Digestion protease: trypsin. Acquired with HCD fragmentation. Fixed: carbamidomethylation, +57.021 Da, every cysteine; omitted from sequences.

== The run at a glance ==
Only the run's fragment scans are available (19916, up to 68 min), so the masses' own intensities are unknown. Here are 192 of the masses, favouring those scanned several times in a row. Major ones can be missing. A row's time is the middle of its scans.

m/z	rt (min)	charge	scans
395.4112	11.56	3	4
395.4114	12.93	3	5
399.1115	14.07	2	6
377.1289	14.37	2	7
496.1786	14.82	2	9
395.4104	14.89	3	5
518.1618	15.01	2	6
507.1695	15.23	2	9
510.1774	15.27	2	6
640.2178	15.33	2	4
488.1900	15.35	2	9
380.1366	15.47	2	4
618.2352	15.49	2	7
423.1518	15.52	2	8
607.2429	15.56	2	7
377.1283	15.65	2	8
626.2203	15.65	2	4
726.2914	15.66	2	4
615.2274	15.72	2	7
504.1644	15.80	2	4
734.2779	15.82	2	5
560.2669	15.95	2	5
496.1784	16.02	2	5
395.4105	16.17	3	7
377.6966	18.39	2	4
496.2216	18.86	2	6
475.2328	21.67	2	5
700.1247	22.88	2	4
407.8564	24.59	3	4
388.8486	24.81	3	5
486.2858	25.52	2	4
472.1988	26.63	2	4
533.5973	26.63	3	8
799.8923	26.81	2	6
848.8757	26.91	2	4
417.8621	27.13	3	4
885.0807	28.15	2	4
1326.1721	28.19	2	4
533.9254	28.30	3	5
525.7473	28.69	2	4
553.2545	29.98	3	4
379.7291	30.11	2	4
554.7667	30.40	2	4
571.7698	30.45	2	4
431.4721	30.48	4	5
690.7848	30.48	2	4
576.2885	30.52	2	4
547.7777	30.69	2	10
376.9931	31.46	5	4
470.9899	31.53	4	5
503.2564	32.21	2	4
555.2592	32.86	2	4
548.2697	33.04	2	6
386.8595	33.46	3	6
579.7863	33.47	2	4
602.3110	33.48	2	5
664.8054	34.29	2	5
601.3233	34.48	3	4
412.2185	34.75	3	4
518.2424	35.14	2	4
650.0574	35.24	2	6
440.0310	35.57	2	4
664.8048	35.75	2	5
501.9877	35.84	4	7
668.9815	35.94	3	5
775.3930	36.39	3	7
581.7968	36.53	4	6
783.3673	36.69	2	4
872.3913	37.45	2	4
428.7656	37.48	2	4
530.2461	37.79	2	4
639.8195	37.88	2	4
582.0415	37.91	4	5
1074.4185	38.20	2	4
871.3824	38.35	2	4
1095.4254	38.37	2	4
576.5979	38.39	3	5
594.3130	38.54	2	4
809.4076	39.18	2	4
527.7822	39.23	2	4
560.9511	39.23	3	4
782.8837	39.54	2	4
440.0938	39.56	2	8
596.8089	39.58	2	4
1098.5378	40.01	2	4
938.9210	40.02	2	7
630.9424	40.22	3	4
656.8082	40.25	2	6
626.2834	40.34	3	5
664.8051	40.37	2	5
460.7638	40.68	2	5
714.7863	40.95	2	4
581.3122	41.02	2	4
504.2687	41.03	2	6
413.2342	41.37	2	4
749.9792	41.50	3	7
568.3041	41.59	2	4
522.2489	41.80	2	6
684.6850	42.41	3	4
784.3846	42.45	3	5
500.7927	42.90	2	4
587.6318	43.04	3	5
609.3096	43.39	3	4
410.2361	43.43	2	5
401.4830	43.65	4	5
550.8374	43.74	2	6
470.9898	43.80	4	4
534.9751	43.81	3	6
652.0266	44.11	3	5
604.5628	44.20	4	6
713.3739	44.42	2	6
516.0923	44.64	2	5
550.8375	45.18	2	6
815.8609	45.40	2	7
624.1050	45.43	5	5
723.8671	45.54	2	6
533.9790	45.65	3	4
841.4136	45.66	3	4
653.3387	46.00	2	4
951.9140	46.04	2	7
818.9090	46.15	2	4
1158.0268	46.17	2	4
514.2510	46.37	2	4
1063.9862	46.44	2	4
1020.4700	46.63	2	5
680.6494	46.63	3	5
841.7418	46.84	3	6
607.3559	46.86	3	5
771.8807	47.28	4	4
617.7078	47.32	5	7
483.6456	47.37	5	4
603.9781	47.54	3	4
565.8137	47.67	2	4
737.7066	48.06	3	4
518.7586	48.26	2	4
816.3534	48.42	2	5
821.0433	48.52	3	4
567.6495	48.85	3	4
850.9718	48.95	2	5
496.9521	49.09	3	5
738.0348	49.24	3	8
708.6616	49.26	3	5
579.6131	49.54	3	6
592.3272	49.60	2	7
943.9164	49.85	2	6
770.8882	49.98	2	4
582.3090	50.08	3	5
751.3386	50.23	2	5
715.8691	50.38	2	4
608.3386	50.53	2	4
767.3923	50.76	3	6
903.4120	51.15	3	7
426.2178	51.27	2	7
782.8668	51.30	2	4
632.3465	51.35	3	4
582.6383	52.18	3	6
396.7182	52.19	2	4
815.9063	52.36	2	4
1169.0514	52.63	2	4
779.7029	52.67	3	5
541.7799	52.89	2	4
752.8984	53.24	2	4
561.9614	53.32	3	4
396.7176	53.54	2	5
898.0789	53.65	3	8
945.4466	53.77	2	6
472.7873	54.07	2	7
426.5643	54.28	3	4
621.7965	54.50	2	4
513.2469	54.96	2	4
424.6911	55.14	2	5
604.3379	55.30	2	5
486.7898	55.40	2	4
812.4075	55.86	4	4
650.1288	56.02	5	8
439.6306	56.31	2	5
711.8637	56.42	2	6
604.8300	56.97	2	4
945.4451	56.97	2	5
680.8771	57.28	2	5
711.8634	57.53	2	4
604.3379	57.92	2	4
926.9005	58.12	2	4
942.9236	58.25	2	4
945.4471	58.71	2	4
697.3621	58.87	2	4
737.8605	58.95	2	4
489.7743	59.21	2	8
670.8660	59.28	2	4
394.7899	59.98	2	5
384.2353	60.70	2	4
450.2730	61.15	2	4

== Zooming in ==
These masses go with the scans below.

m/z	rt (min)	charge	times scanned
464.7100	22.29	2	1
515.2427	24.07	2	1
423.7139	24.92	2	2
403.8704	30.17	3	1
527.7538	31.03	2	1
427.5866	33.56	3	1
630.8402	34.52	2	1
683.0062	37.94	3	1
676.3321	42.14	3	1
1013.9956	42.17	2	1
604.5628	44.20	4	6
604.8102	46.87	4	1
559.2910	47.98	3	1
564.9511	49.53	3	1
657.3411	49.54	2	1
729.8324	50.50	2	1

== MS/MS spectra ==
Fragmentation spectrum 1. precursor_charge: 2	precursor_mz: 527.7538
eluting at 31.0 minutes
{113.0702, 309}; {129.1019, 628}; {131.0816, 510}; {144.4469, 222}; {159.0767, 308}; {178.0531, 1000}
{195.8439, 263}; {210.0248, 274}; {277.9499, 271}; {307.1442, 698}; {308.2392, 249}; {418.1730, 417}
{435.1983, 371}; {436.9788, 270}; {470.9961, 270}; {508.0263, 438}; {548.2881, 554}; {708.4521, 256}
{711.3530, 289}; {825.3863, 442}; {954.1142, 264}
Candidate sequences: {"ASANYLQCK": "near certain, 99%"}
Ion assignments: y1-H2O 129.1019 | a2 131.0816 | b2 159.0767 | y2 307.1442 | y3-NH3 418.1730 | y3 435.1983 | y4 548.2881 | y5 711.3530 | y6 825.3863

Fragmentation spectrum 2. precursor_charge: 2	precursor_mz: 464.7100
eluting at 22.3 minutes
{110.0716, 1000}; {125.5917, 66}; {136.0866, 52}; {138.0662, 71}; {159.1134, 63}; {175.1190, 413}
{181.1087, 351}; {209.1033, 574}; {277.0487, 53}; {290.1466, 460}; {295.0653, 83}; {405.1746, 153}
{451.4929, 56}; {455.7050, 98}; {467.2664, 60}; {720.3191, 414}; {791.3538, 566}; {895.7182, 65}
Candidate sequences: {"HATVDDDR": "near certain, 99%"}
Ion assignments: imm. H 110.0716 | y1 175.1190 | a2 181.1087 | b2 209.1033 | y2 290.1466 | y3 405.1746 | precursor-H2O++ 455.7050 | y6 720.3191 | y7 791.3538

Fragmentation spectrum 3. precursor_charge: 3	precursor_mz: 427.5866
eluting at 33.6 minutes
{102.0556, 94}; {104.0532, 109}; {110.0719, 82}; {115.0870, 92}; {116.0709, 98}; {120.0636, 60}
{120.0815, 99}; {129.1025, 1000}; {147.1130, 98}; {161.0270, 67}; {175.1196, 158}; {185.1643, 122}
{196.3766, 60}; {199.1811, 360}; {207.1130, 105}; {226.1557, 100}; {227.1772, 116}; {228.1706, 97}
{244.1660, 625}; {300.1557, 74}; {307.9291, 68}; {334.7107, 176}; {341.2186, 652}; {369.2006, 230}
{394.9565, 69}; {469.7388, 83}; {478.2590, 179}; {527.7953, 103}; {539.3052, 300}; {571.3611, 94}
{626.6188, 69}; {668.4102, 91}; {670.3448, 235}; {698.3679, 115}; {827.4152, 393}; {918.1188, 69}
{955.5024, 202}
Candidate sequences: {"IIVKEEVEPPK": "near certain, 99%"}
Ion assignments: imm. E 102.0556 | y1-H2O 129.1025 | y1 147.1130 | a2 199.1811 | y2-H2O 226.1557 | b2 227.1772 | internal-VK 228.1706 | y2 244.1660 | y3 341.2186 | y8++ 478.2590 | y9++ 527.7953 | y6 698.3679 | y7 827.4152 | y8 955.5024

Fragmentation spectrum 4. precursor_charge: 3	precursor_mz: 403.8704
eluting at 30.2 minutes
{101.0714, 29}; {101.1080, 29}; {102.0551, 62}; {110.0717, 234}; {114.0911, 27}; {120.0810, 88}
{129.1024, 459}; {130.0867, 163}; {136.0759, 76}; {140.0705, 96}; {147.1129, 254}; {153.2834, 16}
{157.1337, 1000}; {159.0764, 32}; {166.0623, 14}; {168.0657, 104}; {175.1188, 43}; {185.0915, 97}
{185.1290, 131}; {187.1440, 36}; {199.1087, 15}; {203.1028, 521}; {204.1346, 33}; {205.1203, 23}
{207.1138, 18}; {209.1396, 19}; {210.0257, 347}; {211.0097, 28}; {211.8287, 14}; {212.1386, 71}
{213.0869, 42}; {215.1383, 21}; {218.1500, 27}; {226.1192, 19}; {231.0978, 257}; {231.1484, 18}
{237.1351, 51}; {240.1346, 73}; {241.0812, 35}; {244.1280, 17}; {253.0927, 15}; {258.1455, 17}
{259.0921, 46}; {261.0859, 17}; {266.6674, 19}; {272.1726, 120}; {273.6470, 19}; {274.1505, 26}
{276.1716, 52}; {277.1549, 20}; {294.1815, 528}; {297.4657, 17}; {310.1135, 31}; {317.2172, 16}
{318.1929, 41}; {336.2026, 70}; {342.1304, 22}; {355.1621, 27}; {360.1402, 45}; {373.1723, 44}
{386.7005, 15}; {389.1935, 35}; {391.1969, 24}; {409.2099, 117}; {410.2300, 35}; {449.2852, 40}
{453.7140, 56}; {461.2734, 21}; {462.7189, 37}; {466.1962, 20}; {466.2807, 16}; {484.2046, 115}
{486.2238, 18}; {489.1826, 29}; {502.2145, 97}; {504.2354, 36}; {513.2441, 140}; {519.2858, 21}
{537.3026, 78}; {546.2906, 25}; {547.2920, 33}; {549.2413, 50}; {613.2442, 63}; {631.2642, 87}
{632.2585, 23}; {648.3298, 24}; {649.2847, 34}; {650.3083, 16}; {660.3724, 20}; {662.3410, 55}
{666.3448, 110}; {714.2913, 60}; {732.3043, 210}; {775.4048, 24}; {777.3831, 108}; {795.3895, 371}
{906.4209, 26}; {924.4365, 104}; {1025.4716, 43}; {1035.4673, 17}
Candidate sequences: {"AITEEEKDFK": "near certain, 99%"}
Ion assignments: imm. K 101.1080 | imm. E 102.0551 | imm. F 120.0810 | y1-H2O 129.1024 | y1-NH3 130.0867 | y1 147.1129 | a2 157.1337 | b2 185.1290 | internal-IT-CO 187.1440 | internal-TE-CO 203.1028 | internal-TE-H2O 213.0869 | internal-IT 215.1383 | internal-TE 231.0978 | internal-EK-H2O 240.1346 | internal-EE-H2O 241.0812 | internal-KD 244.1280 | internal-EK 258.1455 | internal-EE 259.0921 | y2-H2O 276.1716 | y2-NH3 277.1549 | y2 294.1815 | internal-TEE-H2O 342.1304 | internal-EKD-H2O 355.1621 | internal-TEE 360.1402 | internal-EKD 373.1723 | y6-H2O++ 389.1935 | y3-H2O 391.1969 | y3 409.2099 | y7-H2O++ 453.7140 | y7++ 462.7189 | internal-TEEE 489.1826 | internal-EEKD 502.2145 | y8-H2O++ 504.2354 | y8++ 513.2441 | y4-H2O 519.2858 | y4 537.3026 | y5-H2O 648.3298 | y5 666.3448 | y6-H2O 777.3831 | y6 795.3895 | y7-H2O 906.4209 | y7 924.4365 | y8 1025.4716

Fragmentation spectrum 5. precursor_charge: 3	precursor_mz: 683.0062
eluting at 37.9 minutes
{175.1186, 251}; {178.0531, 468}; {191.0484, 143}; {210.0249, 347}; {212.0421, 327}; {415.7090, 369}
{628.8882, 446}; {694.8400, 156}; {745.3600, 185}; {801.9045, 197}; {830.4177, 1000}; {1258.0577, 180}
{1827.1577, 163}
Candidate sequences: {"GSSGVGLTAAVTTDPETGDRR": "very likely, 90%"}
Ion assignments: y1 175.1186 | y7++ 415.7090 | y13++ 694.8400 | y14++ 745.3600 | y15++ 801.9045 | y7 830.4177

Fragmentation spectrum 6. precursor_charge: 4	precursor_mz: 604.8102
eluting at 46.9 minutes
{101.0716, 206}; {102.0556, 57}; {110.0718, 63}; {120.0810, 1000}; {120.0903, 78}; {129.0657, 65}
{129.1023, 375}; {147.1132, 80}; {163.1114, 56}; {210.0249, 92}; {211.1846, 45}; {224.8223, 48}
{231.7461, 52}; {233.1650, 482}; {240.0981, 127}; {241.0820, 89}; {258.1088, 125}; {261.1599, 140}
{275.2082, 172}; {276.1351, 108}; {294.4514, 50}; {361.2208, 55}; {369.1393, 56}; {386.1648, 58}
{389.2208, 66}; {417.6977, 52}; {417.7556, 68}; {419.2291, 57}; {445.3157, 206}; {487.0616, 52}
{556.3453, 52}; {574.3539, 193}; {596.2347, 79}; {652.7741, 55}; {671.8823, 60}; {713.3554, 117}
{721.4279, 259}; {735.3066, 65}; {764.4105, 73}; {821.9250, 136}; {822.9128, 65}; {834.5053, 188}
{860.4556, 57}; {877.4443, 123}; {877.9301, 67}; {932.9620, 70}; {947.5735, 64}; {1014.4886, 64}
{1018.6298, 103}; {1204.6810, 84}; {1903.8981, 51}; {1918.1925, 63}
Candidate sequences: {"LFQEQQN[+0.9840]EGHGEALLFEGIKK": "very likely, 95%"}
Ion assignments: imm. Q 101.0716 | imm. E 102.0556 | imm. H 110.0718 | imm. F 120.0810 | y1-H2O 129.1023 | y1 147.1132 | a2 233.1650 | internal-QE-H2O 240.0981 | internal-QE 258.1088 | b2 261.1599 | y2 275.2082 | internal-FQ 276.1351 | y6++ 361.2208 | internal-QEQ 386.1648 | b3 389.2208 | y7++ 417.7556 | y4 445.3157 | y5-H2O 556.3453 | y5 574.3539 | y6 721.4279 | b13++ 735.3066 | y14++ 764.4105 | y15++ 821.9250 | y7 834.5053 | y16-NH3++ 877.4443 | y8 947.5735 | y18++ 1014.4886 | y9 1018.6298 | y11 1204.6810

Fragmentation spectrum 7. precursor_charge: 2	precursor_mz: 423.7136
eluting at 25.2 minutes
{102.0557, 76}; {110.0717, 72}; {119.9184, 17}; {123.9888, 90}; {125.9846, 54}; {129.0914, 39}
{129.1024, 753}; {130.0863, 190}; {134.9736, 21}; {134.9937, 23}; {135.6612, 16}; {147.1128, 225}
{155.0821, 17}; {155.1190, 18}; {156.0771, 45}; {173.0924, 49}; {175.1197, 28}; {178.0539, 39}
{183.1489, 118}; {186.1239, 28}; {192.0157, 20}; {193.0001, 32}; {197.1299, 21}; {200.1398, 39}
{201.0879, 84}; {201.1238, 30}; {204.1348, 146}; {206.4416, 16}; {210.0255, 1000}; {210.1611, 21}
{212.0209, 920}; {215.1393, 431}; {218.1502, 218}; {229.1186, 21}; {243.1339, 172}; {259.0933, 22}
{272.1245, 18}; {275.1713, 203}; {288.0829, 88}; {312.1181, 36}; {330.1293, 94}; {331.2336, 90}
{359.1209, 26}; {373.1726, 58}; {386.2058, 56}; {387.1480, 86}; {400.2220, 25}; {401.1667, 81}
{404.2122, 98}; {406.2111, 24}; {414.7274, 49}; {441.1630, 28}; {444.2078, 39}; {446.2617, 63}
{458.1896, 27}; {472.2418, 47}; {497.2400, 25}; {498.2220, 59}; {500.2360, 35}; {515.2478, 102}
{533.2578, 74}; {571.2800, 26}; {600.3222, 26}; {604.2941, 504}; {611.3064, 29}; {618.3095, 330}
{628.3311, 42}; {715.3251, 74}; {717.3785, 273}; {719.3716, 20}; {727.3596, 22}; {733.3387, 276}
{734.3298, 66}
Candidate sequences: {"LEAEEAGK": "near certain, 99%"}
Ion assignments: imm. E 102.0557 | y1-H2O 129.1024 | y1-NH3 130.0863 | y1 147.1128 | y2-H2O 186.1239 | y2 204.1348 | a2 215.1393 | b2 243.1339 | y3 275.1713 | internal-EAE-H2O 312.1181 | internal-EAE 330.1293 | y4-H2O 386.2058 | internal-EEAG 387.1480 | internal-AEEA 401.1667 | y4 404.2122 | y5-H2O 515.2478 | y5 533.2578 | y6 604.2941 | y7-H2O 715.3251 | y7 733.3387
Likely co-fragmented peptide: KVGDDIAK/2 at m/z 423.24, with y2 218.1502 | y3 331.2336 | b4 400.2220 | y4 446.2617 | y6 618.3095 | b6 628.3311 | y7 717.3785

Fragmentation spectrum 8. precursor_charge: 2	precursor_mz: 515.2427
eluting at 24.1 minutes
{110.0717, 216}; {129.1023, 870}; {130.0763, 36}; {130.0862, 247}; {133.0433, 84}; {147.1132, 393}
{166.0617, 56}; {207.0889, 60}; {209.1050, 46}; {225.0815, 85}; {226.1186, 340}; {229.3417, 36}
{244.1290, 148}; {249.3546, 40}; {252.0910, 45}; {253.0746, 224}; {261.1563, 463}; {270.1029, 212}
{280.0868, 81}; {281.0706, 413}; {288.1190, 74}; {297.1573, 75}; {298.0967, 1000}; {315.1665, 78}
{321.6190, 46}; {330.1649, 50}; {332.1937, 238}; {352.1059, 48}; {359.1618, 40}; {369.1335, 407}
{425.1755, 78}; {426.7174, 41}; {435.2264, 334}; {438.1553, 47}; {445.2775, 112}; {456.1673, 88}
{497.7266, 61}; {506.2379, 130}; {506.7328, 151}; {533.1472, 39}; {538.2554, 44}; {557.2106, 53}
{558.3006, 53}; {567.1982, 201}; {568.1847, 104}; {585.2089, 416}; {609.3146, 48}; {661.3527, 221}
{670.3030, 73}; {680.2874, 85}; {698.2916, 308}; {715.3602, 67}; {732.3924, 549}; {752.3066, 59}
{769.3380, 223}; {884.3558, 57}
Candidate sequences: {"CHASEIANK": "near certain, 99%"}
Ion assignments: imm. H 110.0717 | y1-H2O 129.1023 | y1-NH3 130.0862 | a1 133.0433 | y1 147.1132 | internal-HA 209.1050 | y2-NH3 244.1290 | y2 261.1563 | a2 270.1029 | b2-H2O 280.0868 | internal-ASE 288.1190 | b2 298.0967 | y3-NH3 315.1665 | internal-SEI 330.1649 | y3 332.1937 | b3 369.1335 | internal-HASE 425.1755 | y8-NH3++ 426.7174 | y8++ 435.2264 | b4-H2O 438.1553 | y4 445.2775 | b4 456.1673 | precursor-H2O++ 506.2379 | precursor-NH3++ 506.7328 | a5 557.2106 | b5-H2O 567.1982 | b5 585.2089 | y6 661.3527 | a6 670.3030 | b6-H2O 680.2874 | b6 698.2916 | y7-NH3 715.3602 | y7 732.3924 | b7 769.3380

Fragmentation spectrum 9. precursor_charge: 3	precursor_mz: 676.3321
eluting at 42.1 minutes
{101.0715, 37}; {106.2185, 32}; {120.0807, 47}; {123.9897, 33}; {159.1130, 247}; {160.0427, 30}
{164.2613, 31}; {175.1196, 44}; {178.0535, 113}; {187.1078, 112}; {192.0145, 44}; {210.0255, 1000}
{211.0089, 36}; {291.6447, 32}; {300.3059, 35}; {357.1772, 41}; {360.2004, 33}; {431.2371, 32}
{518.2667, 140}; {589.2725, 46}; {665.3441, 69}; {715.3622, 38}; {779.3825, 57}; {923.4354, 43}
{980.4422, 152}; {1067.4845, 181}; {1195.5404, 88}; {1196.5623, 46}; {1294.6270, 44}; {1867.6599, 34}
Candidate sequences: {"SVTSLSSAVQSGGSNFSAGQR": "near certain, 99%"}
Ion assignments: imm. Q 101.0715 | imm. F 120.0807 | a2 159.1130 | y1 175.1196 | b2 187.1078 | b4-H2O 357.1772 | y3 360.2004 | y4 431.2371 | y5 518.2667 | y12-H2O++ 589.2725 | y6 665.3441 | b8-H2O 715.3622 | y7 779.3825 | y9 923.4354 | y10 980.4422 | y11 1067.4845 | y12 1195.5404 | y13 1294.6270

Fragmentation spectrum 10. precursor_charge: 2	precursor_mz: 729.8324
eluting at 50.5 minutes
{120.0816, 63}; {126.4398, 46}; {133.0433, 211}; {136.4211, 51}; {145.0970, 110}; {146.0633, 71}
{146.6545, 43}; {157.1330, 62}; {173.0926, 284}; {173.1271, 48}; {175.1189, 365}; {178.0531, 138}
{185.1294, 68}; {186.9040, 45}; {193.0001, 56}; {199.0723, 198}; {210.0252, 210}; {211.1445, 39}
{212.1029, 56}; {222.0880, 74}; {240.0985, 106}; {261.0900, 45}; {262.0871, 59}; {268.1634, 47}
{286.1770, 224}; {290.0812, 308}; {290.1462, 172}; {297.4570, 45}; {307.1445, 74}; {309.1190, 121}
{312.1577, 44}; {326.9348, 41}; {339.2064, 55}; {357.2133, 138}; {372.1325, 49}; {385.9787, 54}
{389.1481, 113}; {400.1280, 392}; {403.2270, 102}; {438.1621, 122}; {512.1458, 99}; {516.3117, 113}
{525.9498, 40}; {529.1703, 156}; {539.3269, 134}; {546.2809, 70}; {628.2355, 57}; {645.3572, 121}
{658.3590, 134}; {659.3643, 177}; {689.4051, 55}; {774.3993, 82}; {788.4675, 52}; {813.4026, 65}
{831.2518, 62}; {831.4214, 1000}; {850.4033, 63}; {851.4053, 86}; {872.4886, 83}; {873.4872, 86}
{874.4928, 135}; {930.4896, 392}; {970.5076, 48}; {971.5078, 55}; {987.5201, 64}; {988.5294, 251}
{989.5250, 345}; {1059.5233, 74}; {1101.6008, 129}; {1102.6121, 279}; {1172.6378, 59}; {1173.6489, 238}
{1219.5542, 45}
Candidate sequences: {"[-17.0265]-QQCEVGEELIDR": "near certain, 99%"}
Ion assignments: imm. C(cam) 133.0433 | y1 175.1189 | a2 212.1029 | b2-H2O 222.0880 | b2 240.0985 | y2 290.1462 | a3 372.1325 | internal-CEV 389.1481 | b3 400.1280 | y3 403.2270 | b4-NH3 512.1458 | y4 516.3117 | b4 529.1703 | b5 628.2355 | y5 645.3572 | y6 774.3993 | y7-H2O 813.4026 | y7 831.4214 | y8 930.4896 | y9 1059.5233 | y10 1219.5542
Likely co-fragmented peptide: TALAIDTIINQQR/2 at m/z 728.91, with b2 173.0926 | b3 286.1770 | b4 357.2133 | y5 658.3590 | y7 872.4886 | y8 987.5201

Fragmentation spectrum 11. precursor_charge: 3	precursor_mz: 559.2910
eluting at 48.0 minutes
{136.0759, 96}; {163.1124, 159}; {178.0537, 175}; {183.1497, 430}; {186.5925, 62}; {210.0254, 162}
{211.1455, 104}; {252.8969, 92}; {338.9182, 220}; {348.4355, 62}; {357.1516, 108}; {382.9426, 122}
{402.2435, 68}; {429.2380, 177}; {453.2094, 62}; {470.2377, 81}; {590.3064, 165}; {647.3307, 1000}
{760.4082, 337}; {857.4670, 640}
Candidate sequences: {"NGGQIYSVPIGGMVQR": "very likely, 90%"}
Ion assignments: imm. Y 136.0759 | internal-PI-CO 183.1497 | internal-PI 211.1455 | b4 357.1516 | y3 402.2435 | y8++ 429.2380 | b5-NH3 453.2094 | b5 470.2377 | y5 590.3064 | y6 647.3307 | y7 760.4082 | y8 857.4670

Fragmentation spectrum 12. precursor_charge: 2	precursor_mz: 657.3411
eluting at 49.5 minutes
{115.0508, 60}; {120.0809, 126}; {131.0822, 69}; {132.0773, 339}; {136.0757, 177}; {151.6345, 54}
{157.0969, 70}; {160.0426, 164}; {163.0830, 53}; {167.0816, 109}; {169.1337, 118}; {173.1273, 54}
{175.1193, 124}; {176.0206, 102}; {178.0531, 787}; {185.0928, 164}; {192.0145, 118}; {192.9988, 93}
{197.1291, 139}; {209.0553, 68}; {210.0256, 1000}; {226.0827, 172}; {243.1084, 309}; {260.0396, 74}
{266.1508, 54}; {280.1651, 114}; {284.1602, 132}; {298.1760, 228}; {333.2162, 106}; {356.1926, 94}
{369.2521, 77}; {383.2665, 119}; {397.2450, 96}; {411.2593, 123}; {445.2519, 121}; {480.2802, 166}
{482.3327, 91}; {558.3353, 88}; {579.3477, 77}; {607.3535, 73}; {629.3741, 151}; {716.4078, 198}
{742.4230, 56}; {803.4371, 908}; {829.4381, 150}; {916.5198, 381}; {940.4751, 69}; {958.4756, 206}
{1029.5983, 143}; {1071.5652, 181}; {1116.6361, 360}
Candidate sequences: {"NQLESYVFSVK": "near certain, 99%"}
Ion assignments: imm. F 120.0809 | imm. Y 136.0757 | b2-NH3 226.0827 | b2 243.1084 | y3 333.2162 | b3 356.1926 | y4 480.2802 | y5 579.3477 | y6 742.4230 | y7 829.4381 | y8-H2O 940.4751 | y8 958.4756 | y9 1071.5652

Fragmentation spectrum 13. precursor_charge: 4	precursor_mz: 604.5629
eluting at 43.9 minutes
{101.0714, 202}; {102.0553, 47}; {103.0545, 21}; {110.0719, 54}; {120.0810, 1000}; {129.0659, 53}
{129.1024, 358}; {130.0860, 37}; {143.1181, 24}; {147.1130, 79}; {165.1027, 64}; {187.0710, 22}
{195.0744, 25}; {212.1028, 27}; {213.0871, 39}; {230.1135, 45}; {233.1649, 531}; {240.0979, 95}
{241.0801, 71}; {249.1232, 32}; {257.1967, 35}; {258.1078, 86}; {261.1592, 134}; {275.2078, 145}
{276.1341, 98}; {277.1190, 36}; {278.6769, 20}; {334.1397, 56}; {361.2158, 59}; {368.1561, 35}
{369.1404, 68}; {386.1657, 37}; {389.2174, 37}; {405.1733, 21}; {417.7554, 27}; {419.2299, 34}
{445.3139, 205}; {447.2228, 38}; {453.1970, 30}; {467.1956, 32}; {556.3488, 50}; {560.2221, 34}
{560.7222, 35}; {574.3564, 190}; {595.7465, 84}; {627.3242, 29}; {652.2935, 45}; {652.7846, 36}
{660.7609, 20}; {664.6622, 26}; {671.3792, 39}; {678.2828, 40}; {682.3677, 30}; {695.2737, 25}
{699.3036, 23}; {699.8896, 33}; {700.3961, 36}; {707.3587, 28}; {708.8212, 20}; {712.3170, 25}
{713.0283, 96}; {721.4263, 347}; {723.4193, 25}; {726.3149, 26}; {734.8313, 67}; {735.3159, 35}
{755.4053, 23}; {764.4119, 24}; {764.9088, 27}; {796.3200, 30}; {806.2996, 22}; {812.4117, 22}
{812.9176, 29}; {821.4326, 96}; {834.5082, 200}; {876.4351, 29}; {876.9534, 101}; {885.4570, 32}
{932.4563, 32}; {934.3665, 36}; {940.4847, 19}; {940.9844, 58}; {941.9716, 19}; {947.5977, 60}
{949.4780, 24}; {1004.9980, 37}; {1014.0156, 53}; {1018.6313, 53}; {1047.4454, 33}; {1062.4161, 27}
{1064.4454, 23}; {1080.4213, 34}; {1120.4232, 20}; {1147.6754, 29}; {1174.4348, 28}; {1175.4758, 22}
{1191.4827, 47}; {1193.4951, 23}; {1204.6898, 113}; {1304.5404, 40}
Compared with scan 6, this peptide measures about 0.99 Da lighter. Shared peaks include that scan's y5, y6, y6++, y7, y7++, y9, y11 and y14++. Shifted by that mass, divided by the ion's charge: scan 6's y15++ to 821.4326, y18++ to 1014.0156.
Candidate sequences: {"LFQEQQNEGHGEALLFEGIKK": "near certain, 99%"}
Ion assignments: imm. Q 101.0714 | imm. E 102.0553 | imm. H 110.0719 | imm. F 120.0810 | y1-H2O 129.1024 | y1-NH3 130.0860 | y1 147.1130 | internal-EG 187.0710 | internal-QE-CO 230.1135 | a2 233.1649 | internal-QE-H2O 240.0979 | internal-FE-CO 249.1232 | y2-H2O 257.1967 | internal-QE 258.1078 | b2 261.1592 | y2 275.2078 | internal-FQ 276.1341 | internal-FE 277.1190 | y5-H2O++ 278.6769 | internal-FEG 334.1397 | y6++ 361.2158 | internal-QEQ-H2O 368.1561 | internal-QEQ 386.1657 | b3 389.2174 | y7++ 417.7554 | y4 445.3139 | internal-LFEG 447.2228 | y5-H2O 556.3488 | y5 574.3564 | y12++ 671.3792 | b12++ 699.3036 | y13++ 699.8896 | y13++ 13C 700.3961 | y6 721.4263 | b13-NH3++ 726.3149 | b13++ 734.8313 | y14-H2O++ 755.4053 | y14++ 764.4119 | y14++ 13C 764.9088 | y15-NH3++ 812.9176 | y15++ 821.4326 | y7 834.5082 | y16-NH3++ 876.9534 | y16++ 885.4570 | y17-H2O++ 940.4847 | y17-NH3++ 940.9844 | y8 947.5977 | y18-H2O++ 1004.9980 | y18++ 1014.0156 | y9 1018.6313 | y10 1147.6754 | y11 1204.6898

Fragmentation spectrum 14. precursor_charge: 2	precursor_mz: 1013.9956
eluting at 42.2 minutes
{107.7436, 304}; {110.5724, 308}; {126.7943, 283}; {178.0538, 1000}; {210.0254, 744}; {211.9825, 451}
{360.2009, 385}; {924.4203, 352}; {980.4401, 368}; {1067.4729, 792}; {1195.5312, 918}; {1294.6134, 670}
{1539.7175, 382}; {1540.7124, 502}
The same neutral mass as scan 9, in a different charge state and at about the same time. Shared peaks include that scan's y3, y10, y11, y12 and y13.
Candidate sequences: {"SVTSLSSAVQSGGSNFSAGQR": "very likely, 90%"}
Ion assignments: y3 360.2009 | y10 980.4401 | y11 1067.4729 | y12 1195.5312 | y13 1294.6134 | y16 1539.7175 | y16 13C 1540.7124

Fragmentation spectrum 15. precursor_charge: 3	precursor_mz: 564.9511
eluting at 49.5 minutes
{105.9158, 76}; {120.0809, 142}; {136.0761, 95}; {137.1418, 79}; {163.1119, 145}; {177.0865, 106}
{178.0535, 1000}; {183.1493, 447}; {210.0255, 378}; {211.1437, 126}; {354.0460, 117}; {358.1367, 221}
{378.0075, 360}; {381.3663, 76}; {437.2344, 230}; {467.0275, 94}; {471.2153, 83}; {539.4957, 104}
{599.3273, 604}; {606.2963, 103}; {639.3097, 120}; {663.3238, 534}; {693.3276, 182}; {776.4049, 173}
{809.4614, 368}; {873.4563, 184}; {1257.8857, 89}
Candidate sequences: {"N[+0.9840]GGQIYSVPIGGM[+15.9949]VQR": "likely, 80%"}
Ion assignments: imm. Y 136.0761 | b4 358.1367 | y8++ 437.2344 | b5 471.2153 | y6-CH4SO 599.3273 | y5 606.2963 | y6 663.3238 | y7 776.4049 | y8-CH4SO 809.4614 | y8 873.4563

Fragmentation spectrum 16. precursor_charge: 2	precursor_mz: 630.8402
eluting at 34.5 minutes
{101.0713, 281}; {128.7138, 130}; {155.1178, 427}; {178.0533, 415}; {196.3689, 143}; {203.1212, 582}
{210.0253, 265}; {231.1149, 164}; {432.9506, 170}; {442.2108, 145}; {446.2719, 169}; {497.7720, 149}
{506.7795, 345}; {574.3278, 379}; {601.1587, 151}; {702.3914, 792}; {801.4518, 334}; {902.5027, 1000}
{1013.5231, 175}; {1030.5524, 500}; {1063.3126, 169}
Candidate sequences: {"VMQTVQQSIAR": "near certain, 99%"}
Ion assignments: imm. Q 101.0713 | a2 203.1212 | b2 231.1149 | b4-H2O 442.2108 | y4 446.2719 | y9-H2O++ 506.7795 | y5 574.3278 | y6 702.3914 | y7 801.4518 | y8 902.5027 | y9-NH3 1013.5231 | y9 1030.5524

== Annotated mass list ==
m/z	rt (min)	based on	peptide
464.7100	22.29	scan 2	HATVDDDR
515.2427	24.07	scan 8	CHASEIANK
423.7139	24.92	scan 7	LEAEEAGK
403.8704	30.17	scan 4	AITEEEKDFK
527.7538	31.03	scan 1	ASANYLQCK
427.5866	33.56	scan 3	IIVKEEVEPPK
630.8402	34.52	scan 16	VMQTVQQSIAR
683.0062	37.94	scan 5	GSSGVGLTAAVTTDPETGDRR
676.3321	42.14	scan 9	SVTSLSSAVQSGGSNFSAGQR
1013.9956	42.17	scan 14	SVTSLSSAVQSGGSNFSAGQR
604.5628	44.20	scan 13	LFQEQQNEGHGEALLFEGIKK
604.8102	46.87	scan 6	LFQEQQN[+0.9840]EGHGEALLFEGIKK
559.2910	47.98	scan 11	NGGQIYSVPIGGMVQR
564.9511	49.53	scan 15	N[+0.9840]GGQIYSVPIGGM[+15.9949]VQR (uncertain)
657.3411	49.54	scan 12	NQLESYVFSVK
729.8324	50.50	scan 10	[-17.0265]-QQCEVGEELIDR